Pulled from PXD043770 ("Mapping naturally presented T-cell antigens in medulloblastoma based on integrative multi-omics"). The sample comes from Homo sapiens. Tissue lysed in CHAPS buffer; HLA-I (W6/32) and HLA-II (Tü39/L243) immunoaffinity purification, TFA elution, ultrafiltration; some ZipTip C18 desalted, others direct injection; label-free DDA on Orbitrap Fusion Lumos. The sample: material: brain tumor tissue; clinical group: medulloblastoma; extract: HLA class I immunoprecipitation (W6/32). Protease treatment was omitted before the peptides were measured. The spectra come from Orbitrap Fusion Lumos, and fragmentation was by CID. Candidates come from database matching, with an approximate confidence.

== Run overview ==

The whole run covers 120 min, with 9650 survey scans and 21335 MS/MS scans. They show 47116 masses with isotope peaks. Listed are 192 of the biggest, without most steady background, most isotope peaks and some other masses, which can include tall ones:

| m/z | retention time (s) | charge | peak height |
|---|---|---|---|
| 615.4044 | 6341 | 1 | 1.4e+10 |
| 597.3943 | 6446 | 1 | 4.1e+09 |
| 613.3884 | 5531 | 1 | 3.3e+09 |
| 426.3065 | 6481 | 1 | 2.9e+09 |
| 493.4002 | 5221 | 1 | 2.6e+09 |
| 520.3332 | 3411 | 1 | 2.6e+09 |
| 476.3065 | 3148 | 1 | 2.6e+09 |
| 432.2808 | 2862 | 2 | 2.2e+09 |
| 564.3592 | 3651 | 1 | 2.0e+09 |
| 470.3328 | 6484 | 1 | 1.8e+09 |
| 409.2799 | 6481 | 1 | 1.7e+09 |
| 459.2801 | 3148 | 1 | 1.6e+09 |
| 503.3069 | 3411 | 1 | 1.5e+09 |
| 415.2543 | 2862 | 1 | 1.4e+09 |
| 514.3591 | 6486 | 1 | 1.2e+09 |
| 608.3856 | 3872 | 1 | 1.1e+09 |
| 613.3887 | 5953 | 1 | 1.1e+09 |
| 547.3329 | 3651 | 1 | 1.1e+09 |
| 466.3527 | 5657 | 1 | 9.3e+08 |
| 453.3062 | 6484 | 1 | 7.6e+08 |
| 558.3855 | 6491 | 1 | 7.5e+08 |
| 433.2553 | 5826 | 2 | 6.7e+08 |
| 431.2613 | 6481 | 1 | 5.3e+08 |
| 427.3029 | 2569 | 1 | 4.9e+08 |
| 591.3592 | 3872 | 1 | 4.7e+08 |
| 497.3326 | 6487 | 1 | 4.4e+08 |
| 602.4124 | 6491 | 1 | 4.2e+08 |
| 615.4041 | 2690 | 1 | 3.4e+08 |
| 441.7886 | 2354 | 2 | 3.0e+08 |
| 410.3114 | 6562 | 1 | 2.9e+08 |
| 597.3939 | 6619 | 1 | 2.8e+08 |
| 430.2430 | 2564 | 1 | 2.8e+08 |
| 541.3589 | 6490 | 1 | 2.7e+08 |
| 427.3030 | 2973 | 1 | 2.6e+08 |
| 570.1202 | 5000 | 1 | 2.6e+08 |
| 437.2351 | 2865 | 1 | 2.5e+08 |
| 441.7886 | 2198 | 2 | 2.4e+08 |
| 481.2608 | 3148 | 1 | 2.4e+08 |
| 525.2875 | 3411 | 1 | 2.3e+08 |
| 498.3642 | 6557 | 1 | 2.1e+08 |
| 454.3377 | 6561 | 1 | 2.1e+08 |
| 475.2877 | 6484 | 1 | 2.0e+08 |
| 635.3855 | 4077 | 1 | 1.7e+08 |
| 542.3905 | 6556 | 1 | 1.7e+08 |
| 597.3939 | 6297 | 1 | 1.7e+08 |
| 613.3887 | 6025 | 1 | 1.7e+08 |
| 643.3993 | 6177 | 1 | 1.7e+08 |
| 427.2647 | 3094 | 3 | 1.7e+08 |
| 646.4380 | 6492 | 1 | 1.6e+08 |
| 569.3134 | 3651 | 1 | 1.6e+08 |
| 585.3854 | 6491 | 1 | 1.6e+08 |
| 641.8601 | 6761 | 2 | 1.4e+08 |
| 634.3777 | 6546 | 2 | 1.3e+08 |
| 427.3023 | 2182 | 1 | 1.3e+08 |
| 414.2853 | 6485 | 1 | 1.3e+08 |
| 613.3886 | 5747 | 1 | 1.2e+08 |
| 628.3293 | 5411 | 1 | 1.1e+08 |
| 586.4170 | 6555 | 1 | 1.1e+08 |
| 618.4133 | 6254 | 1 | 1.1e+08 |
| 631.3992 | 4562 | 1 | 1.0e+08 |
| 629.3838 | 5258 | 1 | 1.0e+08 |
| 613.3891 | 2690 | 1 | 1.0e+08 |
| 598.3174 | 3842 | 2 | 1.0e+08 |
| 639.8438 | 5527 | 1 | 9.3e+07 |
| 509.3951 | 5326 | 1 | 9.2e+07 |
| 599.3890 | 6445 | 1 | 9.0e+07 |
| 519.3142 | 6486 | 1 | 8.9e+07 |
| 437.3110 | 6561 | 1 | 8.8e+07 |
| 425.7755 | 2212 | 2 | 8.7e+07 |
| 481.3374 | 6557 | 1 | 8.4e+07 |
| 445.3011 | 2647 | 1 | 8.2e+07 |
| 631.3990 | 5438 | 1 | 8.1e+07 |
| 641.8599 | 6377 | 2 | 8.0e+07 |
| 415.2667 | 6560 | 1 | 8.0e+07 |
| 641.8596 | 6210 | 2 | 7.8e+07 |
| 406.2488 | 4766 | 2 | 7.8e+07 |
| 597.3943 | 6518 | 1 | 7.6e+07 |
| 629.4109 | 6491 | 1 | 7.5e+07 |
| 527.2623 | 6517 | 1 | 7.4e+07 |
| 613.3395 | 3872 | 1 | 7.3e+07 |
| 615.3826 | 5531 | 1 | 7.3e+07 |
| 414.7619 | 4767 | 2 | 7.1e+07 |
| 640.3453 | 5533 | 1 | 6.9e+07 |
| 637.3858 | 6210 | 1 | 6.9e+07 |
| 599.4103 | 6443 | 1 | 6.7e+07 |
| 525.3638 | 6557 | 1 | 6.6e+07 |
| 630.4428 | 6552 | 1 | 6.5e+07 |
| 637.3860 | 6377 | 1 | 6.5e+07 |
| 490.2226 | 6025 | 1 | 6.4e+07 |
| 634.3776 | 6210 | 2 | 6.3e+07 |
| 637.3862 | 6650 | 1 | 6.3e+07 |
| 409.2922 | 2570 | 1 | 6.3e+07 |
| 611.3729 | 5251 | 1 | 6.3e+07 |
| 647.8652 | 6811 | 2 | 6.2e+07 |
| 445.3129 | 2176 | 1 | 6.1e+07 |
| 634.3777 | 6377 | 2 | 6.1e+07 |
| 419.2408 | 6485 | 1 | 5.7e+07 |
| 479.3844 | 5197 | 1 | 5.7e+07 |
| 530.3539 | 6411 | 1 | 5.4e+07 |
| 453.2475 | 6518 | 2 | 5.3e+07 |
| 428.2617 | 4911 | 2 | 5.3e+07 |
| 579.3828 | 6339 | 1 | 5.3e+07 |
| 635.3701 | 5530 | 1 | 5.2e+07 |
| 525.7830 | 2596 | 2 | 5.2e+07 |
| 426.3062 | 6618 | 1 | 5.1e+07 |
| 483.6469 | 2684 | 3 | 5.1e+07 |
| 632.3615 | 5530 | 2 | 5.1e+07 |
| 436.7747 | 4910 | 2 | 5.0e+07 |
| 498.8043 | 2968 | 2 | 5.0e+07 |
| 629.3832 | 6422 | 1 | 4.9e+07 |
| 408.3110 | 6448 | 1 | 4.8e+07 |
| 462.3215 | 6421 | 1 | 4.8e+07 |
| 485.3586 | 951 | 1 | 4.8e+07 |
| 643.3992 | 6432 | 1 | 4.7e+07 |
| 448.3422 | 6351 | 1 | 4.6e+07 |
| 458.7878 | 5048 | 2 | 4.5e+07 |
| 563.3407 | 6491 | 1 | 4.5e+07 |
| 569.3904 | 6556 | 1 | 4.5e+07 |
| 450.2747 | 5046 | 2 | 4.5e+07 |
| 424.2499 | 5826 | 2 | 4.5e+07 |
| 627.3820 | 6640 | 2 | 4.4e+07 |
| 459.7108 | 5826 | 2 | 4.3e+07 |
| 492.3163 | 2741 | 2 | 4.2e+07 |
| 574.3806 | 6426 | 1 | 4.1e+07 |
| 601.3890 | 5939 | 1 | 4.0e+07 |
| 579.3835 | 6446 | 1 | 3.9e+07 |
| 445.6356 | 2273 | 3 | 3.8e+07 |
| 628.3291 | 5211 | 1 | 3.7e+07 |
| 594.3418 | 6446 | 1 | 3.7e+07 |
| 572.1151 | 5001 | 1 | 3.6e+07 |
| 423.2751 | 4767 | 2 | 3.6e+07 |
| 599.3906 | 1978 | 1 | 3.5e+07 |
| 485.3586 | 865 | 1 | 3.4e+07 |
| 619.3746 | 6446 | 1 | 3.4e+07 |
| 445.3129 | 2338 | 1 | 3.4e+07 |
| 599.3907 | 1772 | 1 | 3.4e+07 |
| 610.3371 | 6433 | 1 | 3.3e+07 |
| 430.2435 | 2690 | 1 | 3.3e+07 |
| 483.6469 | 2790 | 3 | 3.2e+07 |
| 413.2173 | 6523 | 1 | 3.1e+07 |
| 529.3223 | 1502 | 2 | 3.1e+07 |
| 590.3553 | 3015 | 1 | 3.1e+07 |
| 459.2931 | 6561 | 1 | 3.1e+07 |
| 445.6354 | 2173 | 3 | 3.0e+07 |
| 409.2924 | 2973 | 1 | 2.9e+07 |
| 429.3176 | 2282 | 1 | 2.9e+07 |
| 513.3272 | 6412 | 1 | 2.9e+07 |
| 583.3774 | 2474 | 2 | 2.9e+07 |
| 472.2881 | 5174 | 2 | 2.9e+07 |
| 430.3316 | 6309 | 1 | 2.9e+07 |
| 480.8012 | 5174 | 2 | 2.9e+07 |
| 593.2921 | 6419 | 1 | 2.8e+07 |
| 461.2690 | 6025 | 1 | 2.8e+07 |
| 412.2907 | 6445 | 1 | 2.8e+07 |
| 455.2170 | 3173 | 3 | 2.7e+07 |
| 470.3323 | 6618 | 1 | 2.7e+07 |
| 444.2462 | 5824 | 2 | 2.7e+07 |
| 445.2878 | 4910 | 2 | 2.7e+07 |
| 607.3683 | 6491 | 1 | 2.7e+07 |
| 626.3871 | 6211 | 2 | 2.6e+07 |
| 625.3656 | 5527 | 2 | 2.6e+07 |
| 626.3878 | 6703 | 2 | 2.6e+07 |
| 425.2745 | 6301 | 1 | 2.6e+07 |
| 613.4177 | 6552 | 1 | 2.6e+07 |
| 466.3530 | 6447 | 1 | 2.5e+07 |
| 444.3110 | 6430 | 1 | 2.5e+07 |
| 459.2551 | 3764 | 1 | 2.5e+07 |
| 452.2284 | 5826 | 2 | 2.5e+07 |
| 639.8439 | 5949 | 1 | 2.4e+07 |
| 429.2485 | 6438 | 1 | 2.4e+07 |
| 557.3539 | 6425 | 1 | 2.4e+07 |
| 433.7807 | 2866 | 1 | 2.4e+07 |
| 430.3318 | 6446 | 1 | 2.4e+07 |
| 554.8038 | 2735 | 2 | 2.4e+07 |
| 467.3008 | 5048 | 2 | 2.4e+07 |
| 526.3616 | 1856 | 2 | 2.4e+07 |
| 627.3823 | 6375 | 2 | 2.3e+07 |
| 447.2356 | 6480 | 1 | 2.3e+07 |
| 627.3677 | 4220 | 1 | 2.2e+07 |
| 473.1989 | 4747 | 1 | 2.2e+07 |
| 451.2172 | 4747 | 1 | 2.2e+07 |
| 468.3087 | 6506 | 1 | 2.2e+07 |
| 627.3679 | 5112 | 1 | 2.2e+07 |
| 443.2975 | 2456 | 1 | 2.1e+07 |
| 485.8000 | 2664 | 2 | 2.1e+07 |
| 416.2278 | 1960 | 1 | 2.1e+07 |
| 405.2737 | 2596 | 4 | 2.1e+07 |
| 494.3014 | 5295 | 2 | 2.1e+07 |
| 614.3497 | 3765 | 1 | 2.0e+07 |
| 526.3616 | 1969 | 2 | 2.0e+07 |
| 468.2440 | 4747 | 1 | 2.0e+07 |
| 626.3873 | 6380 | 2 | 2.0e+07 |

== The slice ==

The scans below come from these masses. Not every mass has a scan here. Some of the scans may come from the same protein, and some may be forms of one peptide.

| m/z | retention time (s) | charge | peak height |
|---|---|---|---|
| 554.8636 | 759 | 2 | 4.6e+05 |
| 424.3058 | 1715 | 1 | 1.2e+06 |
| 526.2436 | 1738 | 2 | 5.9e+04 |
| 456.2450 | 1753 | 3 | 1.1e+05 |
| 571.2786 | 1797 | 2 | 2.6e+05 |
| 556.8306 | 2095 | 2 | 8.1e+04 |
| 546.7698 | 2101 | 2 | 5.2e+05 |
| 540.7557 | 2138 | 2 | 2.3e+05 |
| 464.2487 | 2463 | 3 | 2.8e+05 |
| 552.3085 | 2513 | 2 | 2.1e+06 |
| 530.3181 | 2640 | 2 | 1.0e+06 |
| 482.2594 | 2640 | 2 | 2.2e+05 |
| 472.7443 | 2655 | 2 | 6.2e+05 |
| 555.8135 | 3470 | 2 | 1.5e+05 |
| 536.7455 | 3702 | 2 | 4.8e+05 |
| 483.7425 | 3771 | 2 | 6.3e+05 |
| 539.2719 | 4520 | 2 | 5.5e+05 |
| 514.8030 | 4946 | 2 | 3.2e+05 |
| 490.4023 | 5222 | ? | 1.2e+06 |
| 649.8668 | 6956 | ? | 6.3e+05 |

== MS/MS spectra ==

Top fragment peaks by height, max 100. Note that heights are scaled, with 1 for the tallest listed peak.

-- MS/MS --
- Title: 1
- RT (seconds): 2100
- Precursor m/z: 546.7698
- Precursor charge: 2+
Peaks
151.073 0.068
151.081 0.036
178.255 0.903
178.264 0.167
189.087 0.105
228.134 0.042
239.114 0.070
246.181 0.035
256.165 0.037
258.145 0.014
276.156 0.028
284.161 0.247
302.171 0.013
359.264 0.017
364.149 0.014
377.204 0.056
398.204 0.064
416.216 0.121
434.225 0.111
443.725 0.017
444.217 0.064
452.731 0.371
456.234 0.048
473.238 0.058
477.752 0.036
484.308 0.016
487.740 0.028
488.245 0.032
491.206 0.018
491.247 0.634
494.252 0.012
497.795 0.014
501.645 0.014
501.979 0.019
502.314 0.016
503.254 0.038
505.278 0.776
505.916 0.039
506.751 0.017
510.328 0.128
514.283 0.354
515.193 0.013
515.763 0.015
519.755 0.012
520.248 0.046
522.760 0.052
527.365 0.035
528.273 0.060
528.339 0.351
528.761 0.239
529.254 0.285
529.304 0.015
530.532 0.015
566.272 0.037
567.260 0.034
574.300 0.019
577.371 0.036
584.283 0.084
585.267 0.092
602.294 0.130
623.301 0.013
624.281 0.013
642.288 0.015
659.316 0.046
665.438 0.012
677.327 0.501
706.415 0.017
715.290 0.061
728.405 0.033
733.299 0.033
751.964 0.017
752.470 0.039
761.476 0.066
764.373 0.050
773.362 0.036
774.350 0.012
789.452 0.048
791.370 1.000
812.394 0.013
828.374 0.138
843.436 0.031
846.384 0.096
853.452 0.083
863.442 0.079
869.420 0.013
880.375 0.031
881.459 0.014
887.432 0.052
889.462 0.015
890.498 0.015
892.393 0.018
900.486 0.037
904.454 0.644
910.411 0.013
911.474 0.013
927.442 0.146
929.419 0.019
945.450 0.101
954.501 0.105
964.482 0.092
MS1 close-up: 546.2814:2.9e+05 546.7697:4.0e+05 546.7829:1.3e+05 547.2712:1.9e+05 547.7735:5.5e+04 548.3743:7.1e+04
Fragment matches: 791.370 = y7, 904.454 = y8, 491.247 = y5, 677.327 = y6, 452.731 = y8(2+), 284.161 = b3-H2O, 602.294 = b5, 416.216 = b4, 434.225 = y4, 189.087 = b2, 585.267 = b5-NH3, 584.283 = b5-H2O, 444.217 = y8-NH3(2+), 398.204 = b4-H2O, 473.238 = y5-H2O, 377.204 = y3, 887.432 = y8-NH3, 659.316 = b6, 228.134 = internal IN, 503.254 = y9(2+), 773.362 = y7-H2O, 276.156 = y2, 574.300 = a5, 443.725 = y8-H2O(2+), 642.288 = b6-NH3, 258.145 = y2-H2O, 302.171 = b3, 494.252 = y9-H2O(2+), 774.350 = y7-NH3
Proposed sequence: STINWGGTEK, probability 99%
Source protein: Aquaporin-4 (AQP4, P55087)
Probable second peptide in the scan: HTM[Oxidation]EFALVK, charge 2, m/z 546.28; its peaks: 239.114 = b2, 246.181 = y2, 359.264 = y3, 515.193 = b4, 577.371 = y5, 706.415 = y6, 733.299 = b6, 846.384 = b7, 853.452 = y7, 945.450 = b8, 954.501 = y8

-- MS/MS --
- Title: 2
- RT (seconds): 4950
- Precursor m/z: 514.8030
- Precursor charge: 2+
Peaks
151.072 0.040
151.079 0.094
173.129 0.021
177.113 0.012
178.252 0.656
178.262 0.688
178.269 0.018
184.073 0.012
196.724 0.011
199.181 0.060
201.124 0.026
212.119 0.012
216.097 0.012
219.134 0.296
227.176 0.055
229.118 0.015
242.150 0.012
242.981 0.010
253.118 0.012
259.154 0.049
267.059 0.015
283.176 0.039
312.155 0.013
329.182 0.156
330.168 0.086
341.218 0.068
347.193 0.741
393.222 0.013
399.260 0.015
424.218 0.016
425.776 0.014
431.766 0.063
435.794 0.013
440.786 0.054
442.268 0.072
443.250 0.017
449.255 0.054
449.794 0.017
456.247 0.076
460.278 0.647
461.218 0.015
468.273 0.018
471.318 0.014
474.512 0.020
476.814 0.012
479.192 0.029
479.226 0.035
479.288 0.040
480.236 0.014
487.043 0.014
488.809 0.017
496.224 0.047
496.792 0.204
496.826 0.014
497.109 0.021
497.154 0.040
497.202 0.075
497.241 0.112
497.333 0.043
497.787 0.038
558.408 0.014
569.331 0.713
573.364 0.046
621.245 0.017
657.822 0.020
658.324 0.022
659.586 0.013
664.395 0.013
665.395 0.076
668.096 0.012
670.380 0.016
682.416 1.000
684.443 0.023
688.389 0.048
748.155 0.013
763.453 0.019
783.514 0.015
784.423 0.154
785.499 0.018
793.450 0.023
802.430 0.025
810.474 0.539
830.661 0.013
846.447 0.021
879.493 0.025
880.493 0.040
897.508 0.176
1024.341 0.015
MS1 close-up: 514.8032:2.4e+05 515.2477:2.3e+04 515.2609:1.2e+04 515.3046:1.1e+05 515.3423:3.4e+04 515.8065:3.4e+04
Fragment matches: 682.416 = b6, 347.193 = y3, 569.331 = b5, 460.278 = y4, 810.474 = b7, 219.134 = y2, 897.508 = b8, 329.182 = y3-H2O, 784.423 = y7-H2O, 330.168 = y3-NH3, 665.395 = b6-NH3, 456.247 = b4, 442.268 = y4-H2O, 341.218 = b3, 199.181 = a2, 227.176 = b2, 688.389 = y6, 573.364 = y5, 201.124 = y2-H2O, 802.430 = y7, 879.493 = b8-H2O, 793.450 = b7-NH3, 443.250 = y4-NH3, 670.380 = y6-H2O, 229.118 = internal DL, 242.150 = internal LQ, 216.097 = internal QS
Proposed sequence: IINDLLQSL, probability 99%
Source protein: Far upstream element-binding protein 2 (KHSRP, Q92945)

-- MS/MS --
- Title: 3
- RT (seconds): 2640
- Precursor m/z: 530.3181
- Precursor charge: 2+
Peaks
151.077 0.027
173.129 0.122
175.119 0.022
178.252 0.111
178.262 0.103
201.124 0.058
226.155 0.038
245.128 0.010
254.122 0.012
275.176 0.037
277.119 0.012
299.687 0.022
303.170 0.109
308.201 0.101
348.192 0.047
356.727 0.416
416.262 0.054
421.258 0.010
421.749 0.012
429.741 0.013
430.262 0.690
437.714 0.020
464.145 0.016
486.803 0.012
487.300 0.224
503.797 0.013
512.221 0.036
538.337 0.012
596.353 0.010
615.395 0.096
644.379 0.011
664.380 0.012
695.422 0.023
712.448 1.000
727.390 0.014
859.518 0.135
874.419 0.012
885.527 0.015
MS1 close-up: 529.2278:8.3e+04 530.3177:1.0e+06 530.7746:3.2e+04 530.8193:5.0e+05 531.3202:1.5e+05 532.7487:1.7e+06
Fragment matches: 712.448 = y6, 430.262 = y7(2+), 356.727 = y6(2+), 487.300 = y4, 859.518 = y7, 173.129 = a2, 308.201 = y5(2+), 615.395 = y5, 201.124 = b2, 416.262 = y3, 348.192 = b3, 226.155 = internal PK, 695.422 = y6-NH3, 299.687 = y5-NH3(2+), 175.119 = y1, 885.527 = b8, 421.749 = y7-NH3(2+), 538.337 = internal PKALQ, 486.803 = y8(2+), 644.379 = b6, 245.128 = internal FP
Proposed sequence: SLFPKALQR, probability 99%
Source protein: Adenylate cyclase type 6 (ADCY6, O43306)

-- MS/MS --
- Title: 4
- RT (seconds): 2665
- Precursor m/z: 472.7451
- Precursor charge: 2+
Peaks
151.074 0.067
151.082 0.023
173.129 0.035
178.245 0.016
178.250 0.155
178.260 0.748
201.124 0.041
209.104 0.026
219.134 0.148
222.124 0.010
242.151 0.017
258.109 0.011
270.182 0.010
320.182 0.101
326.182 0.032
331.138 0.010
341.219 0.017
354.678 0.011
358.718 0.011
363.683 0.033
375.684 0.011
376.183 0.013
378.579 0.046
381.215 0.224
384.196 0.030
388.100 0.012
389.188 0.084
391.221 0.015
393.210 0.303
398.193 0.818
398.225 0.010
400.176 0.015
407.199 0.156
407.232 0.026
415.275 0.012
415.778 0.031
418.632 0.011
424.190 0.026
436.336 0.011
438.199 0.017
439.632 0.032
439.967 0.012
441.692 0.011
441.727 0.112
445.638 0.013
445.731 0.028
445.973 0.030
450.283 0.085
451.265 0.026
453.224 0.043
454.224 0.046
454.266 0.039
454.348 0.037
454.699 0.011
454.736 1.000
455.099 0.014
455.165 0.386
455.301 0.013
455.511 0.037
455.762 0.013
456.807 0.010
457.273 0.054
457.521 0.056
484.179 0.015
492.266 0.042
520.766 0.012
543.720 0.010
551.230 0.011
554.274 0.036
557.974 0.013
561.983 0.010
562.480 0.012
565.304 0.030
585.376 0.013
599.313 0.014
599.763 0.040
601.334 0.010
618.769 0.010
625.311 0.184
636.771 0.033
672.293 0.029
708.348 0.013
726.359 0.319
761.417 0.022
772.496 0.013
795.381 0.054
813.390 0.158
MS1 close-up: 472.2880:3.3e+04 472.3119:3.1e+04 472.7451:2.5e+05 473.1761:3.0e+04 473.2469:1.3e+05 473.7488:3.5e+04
Fragment matches: 398.193 = b8-H2O(2+), 726.359 = b7, 625.311 = b6, 813.390 = b8, 407.199 = b8(2+), 219.134 = y2, 320.182 = y3, 795.381 = b8-H2O, 453.224 = b4, 492.266 = y5, 201.124 = y2-H2O, 554.274 = b5, 363.683 = b7(2+), 209.104 = b2, 391.221 = y4, 708.348 = b7-H2O, 354.678 = b7-H2O(2+)
Proposed sequence: HAPFTATSL, probability 99%
Source protein: Putative HERC2-like protein 3 (HERC2P3, Q9BVR0) (or a close relative)

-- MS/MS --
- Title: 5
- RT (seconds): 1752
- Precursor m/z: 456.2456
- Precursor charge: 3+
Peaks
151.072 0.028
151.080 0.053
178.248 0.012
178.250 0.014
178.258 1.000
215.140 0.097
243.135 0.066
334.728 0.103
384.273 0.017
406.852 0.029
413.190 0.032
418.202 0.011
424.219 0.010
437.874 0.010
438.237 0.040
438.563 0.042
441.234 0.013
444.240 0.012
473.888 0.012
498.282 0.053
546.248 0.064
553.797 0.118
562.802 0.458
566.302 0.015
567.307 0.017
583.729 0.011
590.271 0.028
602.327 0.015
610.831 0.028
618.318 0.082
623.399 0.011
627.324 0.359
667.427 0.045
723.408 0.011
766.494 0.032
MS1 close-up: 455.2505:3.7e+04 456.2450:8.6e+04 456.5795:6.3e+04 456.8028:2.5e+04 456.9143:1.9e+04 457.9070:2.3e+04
Fragment matches: none
Proposed sequence: not identified

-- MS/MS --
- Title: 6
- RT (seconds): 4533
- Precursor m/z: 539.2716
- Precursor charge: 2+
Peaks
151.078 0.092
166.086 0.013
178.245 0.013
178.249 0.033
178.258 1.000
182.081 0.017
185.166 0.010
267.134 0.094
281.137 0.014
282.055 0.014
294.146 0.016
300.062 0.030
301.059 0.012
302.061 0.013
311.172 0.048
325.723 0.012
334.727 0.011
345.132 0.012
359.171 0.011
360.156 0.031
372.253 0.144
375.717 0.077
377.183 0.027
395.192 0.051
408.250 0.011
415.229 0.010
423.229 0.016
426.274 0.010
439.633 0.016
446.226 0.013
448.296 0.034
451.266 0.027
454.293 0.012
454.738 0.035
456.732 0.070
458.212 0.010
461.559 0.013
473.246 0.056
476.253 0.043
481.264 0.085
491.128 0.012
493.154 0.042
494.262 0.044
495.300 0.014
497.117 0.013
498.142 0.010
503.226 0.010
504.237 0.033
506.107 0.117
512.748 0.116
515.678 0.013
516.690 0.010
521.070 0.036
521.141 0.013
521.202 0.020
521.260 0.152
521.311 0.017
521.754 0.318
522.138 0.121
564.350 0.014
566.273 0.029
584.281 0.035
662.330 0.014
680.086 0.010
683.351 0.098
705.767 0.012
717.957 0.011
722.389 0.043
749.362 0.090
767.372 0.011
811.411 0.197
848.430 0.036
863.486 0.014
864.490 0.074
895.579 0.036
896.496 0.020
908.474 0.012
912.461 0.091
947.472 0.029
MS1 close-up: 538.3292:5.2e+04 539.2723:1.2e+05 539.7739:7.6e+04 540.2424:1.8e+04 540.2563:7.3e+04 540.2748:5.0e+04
Fragment matches: 811.411 = b7, 683.351 = b6, 267.134 = y2, 912.461 = b8, 749.362 = y6-H2O, 395.192 = y3, 311.172 = b3, 494.262 = y4, 476.253 = y4-H2O, 848.430 = y7-H2O, 584.281 = b5, 566.273 = b5-H2O, 377.183 = y3-H2O, 294.146 = b3-NH3, 662.330 = y5-H2O, 166.086 = y1, 767.372 = y6
Proposed sequence: NPVSWVQTF, probability 99%
Source protein: Protein diaphanous homolog 1 (DIAPH1, O60610)

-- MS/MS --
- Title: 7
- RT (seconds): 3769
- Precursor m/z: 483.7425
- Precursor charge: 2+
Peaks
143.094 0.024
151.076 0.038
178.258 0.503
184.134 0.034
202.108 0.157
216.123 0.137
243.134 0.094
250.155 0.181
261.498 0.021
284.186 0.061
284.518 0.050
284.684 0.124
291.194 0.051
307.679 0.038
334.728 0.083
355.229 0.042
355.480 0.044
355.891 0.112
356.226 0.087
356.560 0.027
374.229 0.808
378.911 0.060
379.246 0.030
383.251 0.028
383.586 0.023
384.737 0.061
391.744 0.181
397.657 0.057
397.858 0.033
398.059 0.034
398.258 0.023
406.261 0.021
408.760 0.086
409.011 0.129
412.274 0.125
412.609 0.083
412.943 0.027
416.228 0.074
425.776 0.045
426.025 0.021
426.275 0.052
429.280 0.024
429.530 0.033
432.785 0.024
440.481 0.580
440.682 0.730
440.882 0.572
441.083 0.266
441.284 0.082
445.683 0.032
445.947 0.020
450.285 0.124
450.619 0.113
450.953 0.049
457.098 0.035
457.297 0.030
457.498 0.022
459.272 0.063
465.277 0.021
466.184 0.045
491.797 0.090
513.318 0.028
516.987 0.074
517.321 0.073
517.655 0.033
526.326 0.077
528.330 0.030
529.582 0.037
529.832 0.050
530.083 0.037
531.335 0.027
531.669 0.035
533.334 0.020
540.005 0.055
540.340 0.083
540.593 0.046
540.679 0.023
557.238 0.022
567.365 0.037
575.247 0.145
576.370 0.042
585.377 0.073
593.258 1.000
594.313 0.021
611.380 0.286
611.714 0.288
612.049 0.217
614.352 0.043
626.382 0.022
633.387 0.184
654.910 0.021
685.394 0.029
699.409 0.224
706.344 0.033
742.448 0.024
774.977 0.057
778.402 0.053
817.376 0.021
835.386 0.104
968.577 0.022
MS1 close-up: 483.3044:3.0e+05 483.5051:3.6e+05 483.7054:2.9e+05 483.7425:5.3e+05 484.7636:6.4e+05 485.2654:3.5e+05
Fragment matches: 593.258 = b6, 374.229 = y3, 575.247 = b6-H2O, 835.386 = b8, 243.134 = y2-H2O, 778.402 = y7, 706.344 = b7, 594.313 = y5, 817.376 = b8-H2O
Proposed sequence: STPSGYLEL, probability 99%
Source protein: NBPF family member NBPF1 (NBPF1, Q3BBV0) (or a close relative)

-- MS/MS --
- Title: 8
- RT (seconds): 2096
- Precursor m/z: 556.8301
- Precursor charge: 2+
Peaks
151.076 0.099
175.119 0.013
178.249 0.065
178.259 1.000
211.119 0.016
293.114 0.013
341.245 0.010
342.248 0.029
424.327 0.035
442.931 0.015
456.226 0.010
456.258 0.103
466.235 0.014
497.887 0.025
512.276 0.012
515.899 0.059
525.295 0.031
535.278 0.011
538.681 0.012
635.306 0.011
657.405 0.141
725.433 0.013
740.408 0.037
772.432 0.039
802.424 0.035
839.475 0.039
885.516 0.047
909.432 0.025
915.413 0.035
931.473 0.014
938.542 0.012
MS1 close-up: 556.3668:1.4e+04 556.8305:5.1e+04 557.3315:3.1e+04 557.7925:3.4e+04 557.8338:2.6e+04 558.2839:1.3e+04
Fragment matches: 657.405 = y6, 456.258 = b4, 885.516 = y8, 839.475 = b8, 772.432 = y7, 740.408 = b7, 211.119 = b2-NH3, 175.119 = y1, 938.542 = b9
Proposed sequence: ARIDGNLVVR, probability 99%
Source protein: NADH-cytochrome b5 reductase 3 (CYB5R3, P00387)

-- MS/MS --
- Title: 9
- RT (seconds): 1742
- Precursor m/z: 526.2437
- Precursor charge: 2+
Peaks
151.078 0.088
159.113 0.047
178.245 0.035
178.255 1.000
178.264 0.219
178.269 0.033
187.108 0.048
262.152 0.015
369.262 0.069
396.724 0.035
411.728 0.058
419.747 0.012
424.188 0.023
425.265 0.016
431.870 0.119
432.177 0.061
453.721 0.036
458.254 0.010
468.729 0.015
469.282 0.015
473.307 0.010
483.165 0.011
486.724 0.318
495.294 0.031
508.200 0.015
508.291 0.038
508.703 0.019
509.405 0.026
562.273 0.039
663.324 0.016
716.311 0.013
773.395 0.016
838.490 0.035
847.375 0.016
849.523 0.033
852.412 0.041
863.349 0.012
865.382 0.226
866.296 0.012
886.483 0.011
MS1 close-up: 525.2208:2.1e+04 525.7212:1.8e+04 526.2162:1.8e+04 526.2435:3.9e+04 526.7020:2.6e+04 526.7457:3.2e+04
Fragment matches: 865.382 = y7, 187.108 = b2, 159.113 = a2, 562.273 = y4, 424.188 = y7-H2O(2+), 663.324 = y5, 847.375 = y7-H2O, 262.152 = y2
Proposed sequence: SVSDTWNSR, probability 90%
Source protein: Microtubule-actin cross-linking factor 1, isoforms 1/2/3/4/5 (MACF1, Q9UPN3)

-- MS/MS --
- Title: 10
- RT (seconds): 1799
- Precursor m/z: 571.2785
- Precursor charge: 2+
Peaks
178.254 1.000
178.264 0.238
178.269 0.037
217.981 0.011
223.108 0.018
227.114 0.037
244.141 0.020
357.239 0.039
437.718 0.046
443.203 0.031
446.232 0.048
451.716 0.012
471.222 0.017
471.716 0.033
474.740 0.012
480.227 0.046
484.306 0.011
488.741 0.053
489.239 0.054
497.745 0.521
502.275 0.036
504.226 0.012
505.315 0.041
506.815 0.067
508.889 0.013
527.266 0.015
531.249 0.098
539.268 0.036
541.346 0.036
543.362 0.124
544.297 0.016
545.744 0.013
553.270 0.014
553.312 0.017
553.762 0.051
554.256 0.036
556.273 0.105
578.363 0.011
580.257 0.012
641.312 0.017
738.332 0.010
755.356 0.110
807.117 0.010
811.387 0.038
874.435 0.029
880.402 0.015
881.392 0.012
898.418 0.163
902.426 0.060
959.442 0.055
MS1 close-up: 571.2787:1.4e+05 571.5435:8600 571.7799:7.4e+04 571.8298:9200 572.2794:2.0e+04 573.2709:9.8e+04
Fragment matches: none
Proposed sequence: no peptide assigned

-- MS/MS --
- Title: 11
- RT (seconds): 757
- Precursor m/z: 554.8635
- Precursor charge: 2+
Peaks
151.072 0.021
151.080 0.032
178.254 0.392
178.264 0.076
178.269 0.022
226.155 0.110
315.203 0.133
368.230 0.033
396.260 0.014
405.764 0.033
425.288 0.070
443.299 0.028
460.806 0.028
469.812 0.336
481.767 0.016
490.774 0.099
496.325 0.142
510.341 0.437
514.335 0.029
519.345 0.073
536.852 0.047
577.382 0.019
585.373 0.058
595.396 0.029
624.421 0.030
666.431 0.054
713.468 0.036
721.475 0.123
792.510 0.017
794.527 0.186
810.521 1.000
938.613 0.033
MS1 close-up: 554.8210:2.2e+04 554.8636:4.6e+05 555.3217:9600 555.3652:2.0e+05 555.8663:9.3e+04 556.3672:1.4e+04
Fragment matches: 810.521 = y8, 510.341 = b10(2+), 469.812 = y9(2+), 794.527 = b8, 496.325 = internal PKAAK, 315.203 = y3, 226.155 = internal KP, 519.345 = y10(2+), 425.288 = y4-H2O, 585.373 = y6, 666.431 = b7, 713.468 = y7, 368.230 = internal PKAA, 938.613 = y9, 405.764 = y8(2+), 595.396 = b6, 514.335 = y5, 443.299 = y4, 577.382 = b6-H2O, 396.260 = b4
Proposed sequence: AVKPKAAKPKA, probability 99%
Source protein: Histone H1.5 (H1-5, P16401)

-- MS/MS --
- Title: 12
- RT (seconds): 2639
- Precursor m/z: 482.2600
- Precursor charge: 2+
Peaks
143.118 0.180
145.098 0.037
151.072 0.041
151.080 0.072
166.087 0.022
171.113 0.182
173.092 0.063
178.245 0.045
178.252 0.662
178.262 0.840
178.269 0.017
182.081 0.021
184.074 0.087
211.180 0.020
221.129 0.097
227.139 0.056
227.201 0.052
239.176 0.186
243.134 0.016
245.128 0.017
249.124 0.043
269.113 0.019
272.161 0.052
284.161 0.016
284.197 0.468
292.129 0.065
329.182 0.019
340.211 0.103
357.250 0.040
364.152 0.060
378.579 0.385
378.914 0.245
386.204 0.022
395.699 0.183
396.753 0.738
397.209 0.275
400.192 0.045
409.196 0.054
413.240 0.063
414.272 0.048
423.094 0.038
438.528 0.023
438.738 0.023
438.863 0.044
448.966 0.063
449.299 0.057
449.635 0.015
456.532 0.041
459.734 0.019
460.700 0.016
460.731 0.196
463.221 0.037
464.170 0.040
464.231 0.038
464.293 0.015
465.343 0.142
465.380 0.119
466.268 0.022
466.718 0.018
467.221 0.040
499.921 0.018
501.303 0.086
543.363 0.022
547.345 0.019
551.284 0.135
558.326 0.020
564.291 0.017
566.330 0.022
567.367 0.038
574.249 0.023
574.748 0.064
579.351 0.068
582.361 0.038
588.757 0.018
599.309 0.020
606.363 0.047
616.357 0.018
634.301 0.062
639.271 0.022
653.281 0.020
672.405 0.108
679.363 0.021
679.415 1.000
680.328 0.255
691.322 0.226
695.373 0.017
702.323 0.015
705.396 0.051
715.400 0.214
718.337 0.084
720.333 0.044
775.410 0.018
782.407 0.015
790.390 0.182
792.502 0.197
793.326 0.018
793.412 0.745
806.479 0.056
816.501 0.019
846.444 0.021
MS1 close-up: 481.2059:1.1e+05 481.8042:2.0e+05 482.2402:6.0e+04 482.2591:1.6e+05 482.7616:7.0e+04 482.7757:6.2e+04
Fragment matches: 793.412 = y7, 284.197 = b3, 397.209 = y7(2+), 680.328 = y6, 171.113 = b2, 143.118 = a2, 551.284 = y5, 413.240 = b4, 463.221 = y4-NH3, 466.268 = b5-H2O, 599.309 = b6
Proposed sequence: AVLEADFAK, probability 60%
Source protein: Proteasome subunit beta type-7 (PSMB7, Q99436), if the peptide is right

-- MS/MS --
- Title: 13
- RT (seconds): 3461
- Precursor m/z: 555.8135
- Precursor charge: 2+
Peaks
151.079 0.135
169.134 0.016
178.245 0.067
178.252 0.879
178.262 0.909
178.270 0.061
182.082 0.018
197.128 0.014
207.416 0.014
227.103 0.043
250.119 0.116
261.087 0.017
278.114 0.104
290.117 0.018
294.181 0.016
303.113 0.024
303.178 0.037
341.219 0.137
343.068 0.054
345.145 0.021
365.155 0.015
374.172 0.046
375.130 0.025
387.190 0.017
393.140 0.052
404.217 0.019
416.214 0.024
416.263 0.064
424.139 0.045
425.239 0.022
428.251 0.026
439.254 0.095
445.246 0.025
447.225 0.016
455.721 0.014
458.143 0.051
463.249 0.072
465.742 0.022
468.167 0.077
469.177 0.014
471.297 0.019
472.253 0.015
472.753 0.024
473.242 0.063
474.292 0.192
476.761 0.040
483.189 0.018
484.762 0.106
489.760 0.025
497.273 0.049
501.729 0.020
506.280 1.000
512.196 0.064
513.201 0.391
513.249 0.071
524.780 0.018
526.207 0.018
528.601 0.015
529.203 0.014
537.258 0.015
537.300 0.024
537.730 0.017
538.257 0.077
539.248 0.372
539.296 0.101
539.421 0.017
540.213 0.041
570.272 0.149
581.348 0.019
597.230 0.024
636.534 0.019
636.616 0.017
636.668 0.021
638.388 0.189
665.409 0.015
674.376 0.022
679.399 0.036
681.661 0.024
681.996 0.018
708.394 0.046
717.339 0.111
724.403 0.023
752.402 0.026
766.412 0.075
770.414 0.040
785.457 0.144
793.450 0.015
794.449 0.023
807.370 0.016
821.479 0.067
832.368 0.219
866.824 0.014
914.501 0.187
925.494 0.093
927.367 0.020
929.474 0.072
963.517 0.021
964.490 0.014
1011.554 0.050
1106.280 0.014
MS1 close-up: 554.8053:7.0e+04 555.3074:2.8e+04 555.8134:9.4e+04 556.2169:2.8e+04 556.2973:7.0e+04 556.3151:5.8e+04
Fragment matches: 506.280 = y9(2+), 638.388 = y6, 914.501 = y8, 785.457 = y7, 341.219 = y3, 473.242 = b4, 1011.554 = y9, 497.273 = y9-H2O(2+), 374.172 = internal PEF, 770.414 = b7, 752.402 = b7-H2O, 428.251 = y4, 445.246 = a4, 169.134 = a2, 197.128 = b2
Proposed sequence: VPEFPLSPPK, probability 99%
Source protein: Stathmin (STMN1, P16949)
Probable second peptide in the scan: NYDFGPIHM[Oxidation], charge 2, m/z 555.24; its peaks: 278.114 = b2, 303.113 = y2, 393.140 = b3, 513.249 = y4, 540.213 = b4, 570.272 = y5, 597.230 = b5, 717.339 = y6, 807.370 = b7, 832.368 = y7

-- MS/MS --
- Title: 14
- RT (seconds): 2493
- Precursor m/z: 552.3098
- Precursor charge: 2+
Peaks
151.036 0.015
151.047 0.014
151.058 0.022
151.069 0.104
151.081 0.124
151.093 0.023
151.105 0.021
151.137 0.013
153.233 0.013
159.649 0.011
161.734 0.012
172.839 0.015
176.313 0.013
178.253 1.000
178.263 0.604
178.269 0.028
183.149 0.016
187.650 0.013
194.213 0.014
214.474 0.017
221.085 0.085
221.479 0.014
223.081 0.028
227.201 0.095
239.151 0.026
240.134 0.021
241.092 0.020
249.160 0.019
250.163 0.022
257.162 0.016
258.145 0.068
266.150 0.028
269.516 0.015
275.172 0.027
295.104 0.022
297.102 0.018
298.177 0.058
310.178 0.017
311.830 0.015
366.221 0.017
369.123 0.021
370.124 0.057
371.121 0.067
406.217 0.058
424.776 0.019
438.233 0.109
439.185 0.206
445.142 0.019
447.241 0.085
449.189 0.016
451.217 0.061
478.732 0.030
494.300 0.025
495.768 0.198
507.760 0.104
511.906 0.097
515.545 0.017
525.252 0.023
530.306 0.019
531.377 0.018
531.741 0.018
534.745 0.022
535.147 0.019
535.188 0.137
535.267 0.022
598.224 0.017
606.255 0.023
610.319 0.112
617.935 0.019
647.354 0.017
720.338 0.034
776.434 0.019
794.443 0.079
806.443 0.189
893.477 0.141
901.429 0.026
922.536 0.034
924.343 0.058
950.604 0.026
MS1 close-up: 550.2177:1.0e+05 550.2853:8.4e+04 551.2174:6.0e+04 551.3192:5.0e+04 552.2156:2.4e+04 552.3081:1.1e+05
Fragment matches: 495.768 = y9(2+), 806.443 = y7, 893.477 = y8, 610.319 = y5, 438.233 = y3, 447.241 = y8(2+), 794.443 = b8, 298.177 = b3, 922.536 = b9, 494.300 = b5, 776.434 = b8-H2O, 310.178 = y2, 183.149 = a2
Proposed sequence: LPSPVTAQKY, probability 99%
Source protein: Elongation factor 2 (EEF2, P13639)

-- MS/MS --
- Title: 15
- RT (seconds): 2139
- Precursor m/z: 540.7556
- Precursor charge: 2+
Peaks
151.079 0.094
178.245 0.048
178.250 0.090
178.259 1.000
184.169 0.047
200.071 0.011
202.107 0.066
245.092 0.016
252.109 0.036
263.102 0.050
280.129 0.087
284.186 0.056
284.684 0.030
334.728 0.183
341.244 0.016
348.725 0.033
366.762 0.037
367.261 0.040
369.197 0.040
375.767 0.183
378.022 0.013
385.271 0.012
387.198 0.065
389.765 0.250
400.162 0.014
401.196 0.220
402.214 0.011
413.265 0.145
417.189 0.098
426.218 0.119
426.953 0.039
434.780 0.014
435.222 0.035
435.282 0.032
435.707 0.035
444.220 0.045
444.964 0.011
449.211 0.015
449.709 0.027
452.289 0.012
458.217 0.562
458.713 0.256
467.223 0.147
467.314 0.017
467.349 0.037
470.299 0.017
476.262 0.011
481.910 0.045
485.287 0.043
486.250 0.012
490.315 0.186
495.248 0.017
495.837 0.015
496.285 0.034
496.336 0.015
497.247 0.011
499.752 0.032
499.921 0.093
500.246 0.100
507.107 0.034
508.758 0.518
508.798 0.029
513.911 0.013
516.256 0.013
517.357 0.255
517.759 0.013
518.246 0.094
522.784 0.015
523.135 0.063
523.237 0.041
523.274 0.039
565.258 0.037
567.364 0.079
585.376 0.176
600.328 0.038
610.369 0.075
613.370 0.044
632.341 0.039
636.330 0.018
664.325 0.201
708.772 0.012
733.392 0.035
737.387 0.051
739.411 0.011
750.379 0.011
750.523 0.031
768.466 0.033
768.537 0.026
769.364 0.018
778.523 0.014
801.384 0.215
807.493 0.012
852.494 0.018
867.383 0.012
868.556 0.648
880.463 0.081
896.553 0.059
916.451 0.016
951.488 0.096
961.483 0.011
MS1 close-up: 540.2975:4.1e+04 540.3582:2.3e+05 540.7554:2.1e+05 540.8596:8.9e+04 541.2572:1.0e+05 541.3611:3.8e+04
Fragment matches: 458.217 = b8(2+), 508.758 = parent-CH4SO(2+), 401.196 = b7(2+), 801.384 = b7, 664.325 = b6, 417.189 = y3, 280.129 = y2, 737.387 = b7-CH4SO, 263.102 = y2-NH3, 600.328 = b6-CH4SO, 565.258 = b5, 636.330 = a6, 449.211 = b8-H2O(2+), 400.162 = y3-NH3, 516.256 = y4, 867.383 = y7
Proposed sequence: GRM[Oxidation]GFVHNF, probability 99%
Source protein: RAS guanyl-releasing protein 2 (RASGRP2, Q7LDG7)

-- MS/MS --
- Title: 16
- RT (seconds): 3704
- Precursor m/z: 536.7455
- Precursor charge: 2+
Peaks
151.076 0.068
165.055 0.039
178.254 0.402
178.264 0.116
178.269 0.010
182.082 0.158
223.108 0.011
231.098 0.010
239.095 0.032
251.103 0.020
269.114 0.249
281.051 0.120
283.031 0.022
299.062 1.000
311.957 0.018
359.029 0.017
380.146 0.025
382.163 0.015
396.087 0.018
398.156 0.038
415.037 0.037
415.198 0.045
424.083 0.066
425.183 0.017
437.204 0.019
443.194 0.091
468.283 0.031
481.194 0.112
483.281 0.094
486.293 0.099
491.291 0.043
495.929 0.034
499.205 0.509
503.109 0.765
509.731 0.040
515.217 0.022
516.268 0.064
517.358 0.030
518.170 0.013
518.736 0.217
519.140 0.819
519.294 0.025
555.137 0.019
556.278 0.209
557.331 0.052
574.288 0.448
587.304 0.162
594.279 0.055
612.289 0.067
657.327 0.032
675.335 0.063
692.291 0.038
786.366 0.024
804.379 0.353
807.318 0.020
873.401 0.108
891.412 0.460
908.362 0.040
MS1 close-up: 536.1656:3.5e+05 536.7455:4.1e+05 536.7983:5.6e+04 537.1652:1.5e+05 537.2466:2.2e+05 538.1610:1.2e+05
Fragment matches: 499.205 = y4, 891.412 = b8, 574.288 = b5, 804.379 = b7, 269.114 = y2, 556.278 = b5-H2O, 182.082 = y1, 481.194 = y4-H2O, 873.401 = b8-H2O, 443.194 = b4-H2O, 612.289 = y5, 675.335 = b6, 594.279 = y5-H2O, 398.156 = y3, 657.327 = b6-H2O, 380.146 = y3-H2O, 786.366 = b7-H2O, 251.103 = y2-H2O
Proposed sequence: EPSFITESY, probability 99%
Source protein: Protein C-ets-1 (ETS1, P14921)

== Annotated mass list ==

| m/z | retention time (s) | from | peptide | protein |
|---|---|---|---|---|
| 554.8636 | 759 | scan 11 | AVKPKAAKPKA | H1-5 |
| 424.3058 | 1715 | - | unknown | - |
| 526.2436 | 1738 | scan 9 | SVSDTWNSR | MACF1 |
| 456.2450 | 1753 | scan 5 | unknown | - |
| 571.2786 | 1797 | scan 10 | unknown | - |
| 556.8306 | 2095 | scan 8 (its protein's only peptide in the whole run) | ARIDGNLVVR | CYB5R3 (rests on one peptide) |
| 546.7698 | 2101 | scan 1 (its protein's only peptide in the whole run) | STINWGGTEK | AQP4 (rests on one peptide) |
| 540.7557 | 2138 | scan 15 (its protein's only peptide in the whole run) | GRM[Oxidation]GFVHNF | RASGRP2 (rests on one peptide) |
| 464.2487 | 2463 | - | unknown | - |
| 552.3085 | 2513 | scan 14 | LPSPVTAQKY | EEF2 |
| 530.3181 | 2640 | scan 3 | SLFPKALQR | ADCY6 |
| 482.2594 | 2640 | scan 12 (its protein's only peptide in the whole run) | AVLEADFAK (uncertain) | PSMB7, if the peptide is right (rests on one peptide) |
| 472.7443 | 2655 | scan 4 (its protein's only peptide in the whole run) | HAPFTATSL | HERC2P3 (or a close relative) (rests on one peptide) |
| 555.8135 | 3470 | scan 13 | VPEFPLSPPK | STMN1 |
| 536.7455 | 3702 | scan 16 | EPSFITESY | ETS1 |
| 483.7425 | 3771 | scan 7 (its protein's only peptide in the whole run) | STPSGYLEL | NBPF1 (or a close relative) (rests on one peptide) |
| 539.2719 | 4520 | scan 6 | NPVSWVQTF | DIAPH1 |
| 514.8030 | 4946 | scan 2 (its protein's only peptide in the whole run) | IINDLLQSL | KHSRP (rests on one peptide) |
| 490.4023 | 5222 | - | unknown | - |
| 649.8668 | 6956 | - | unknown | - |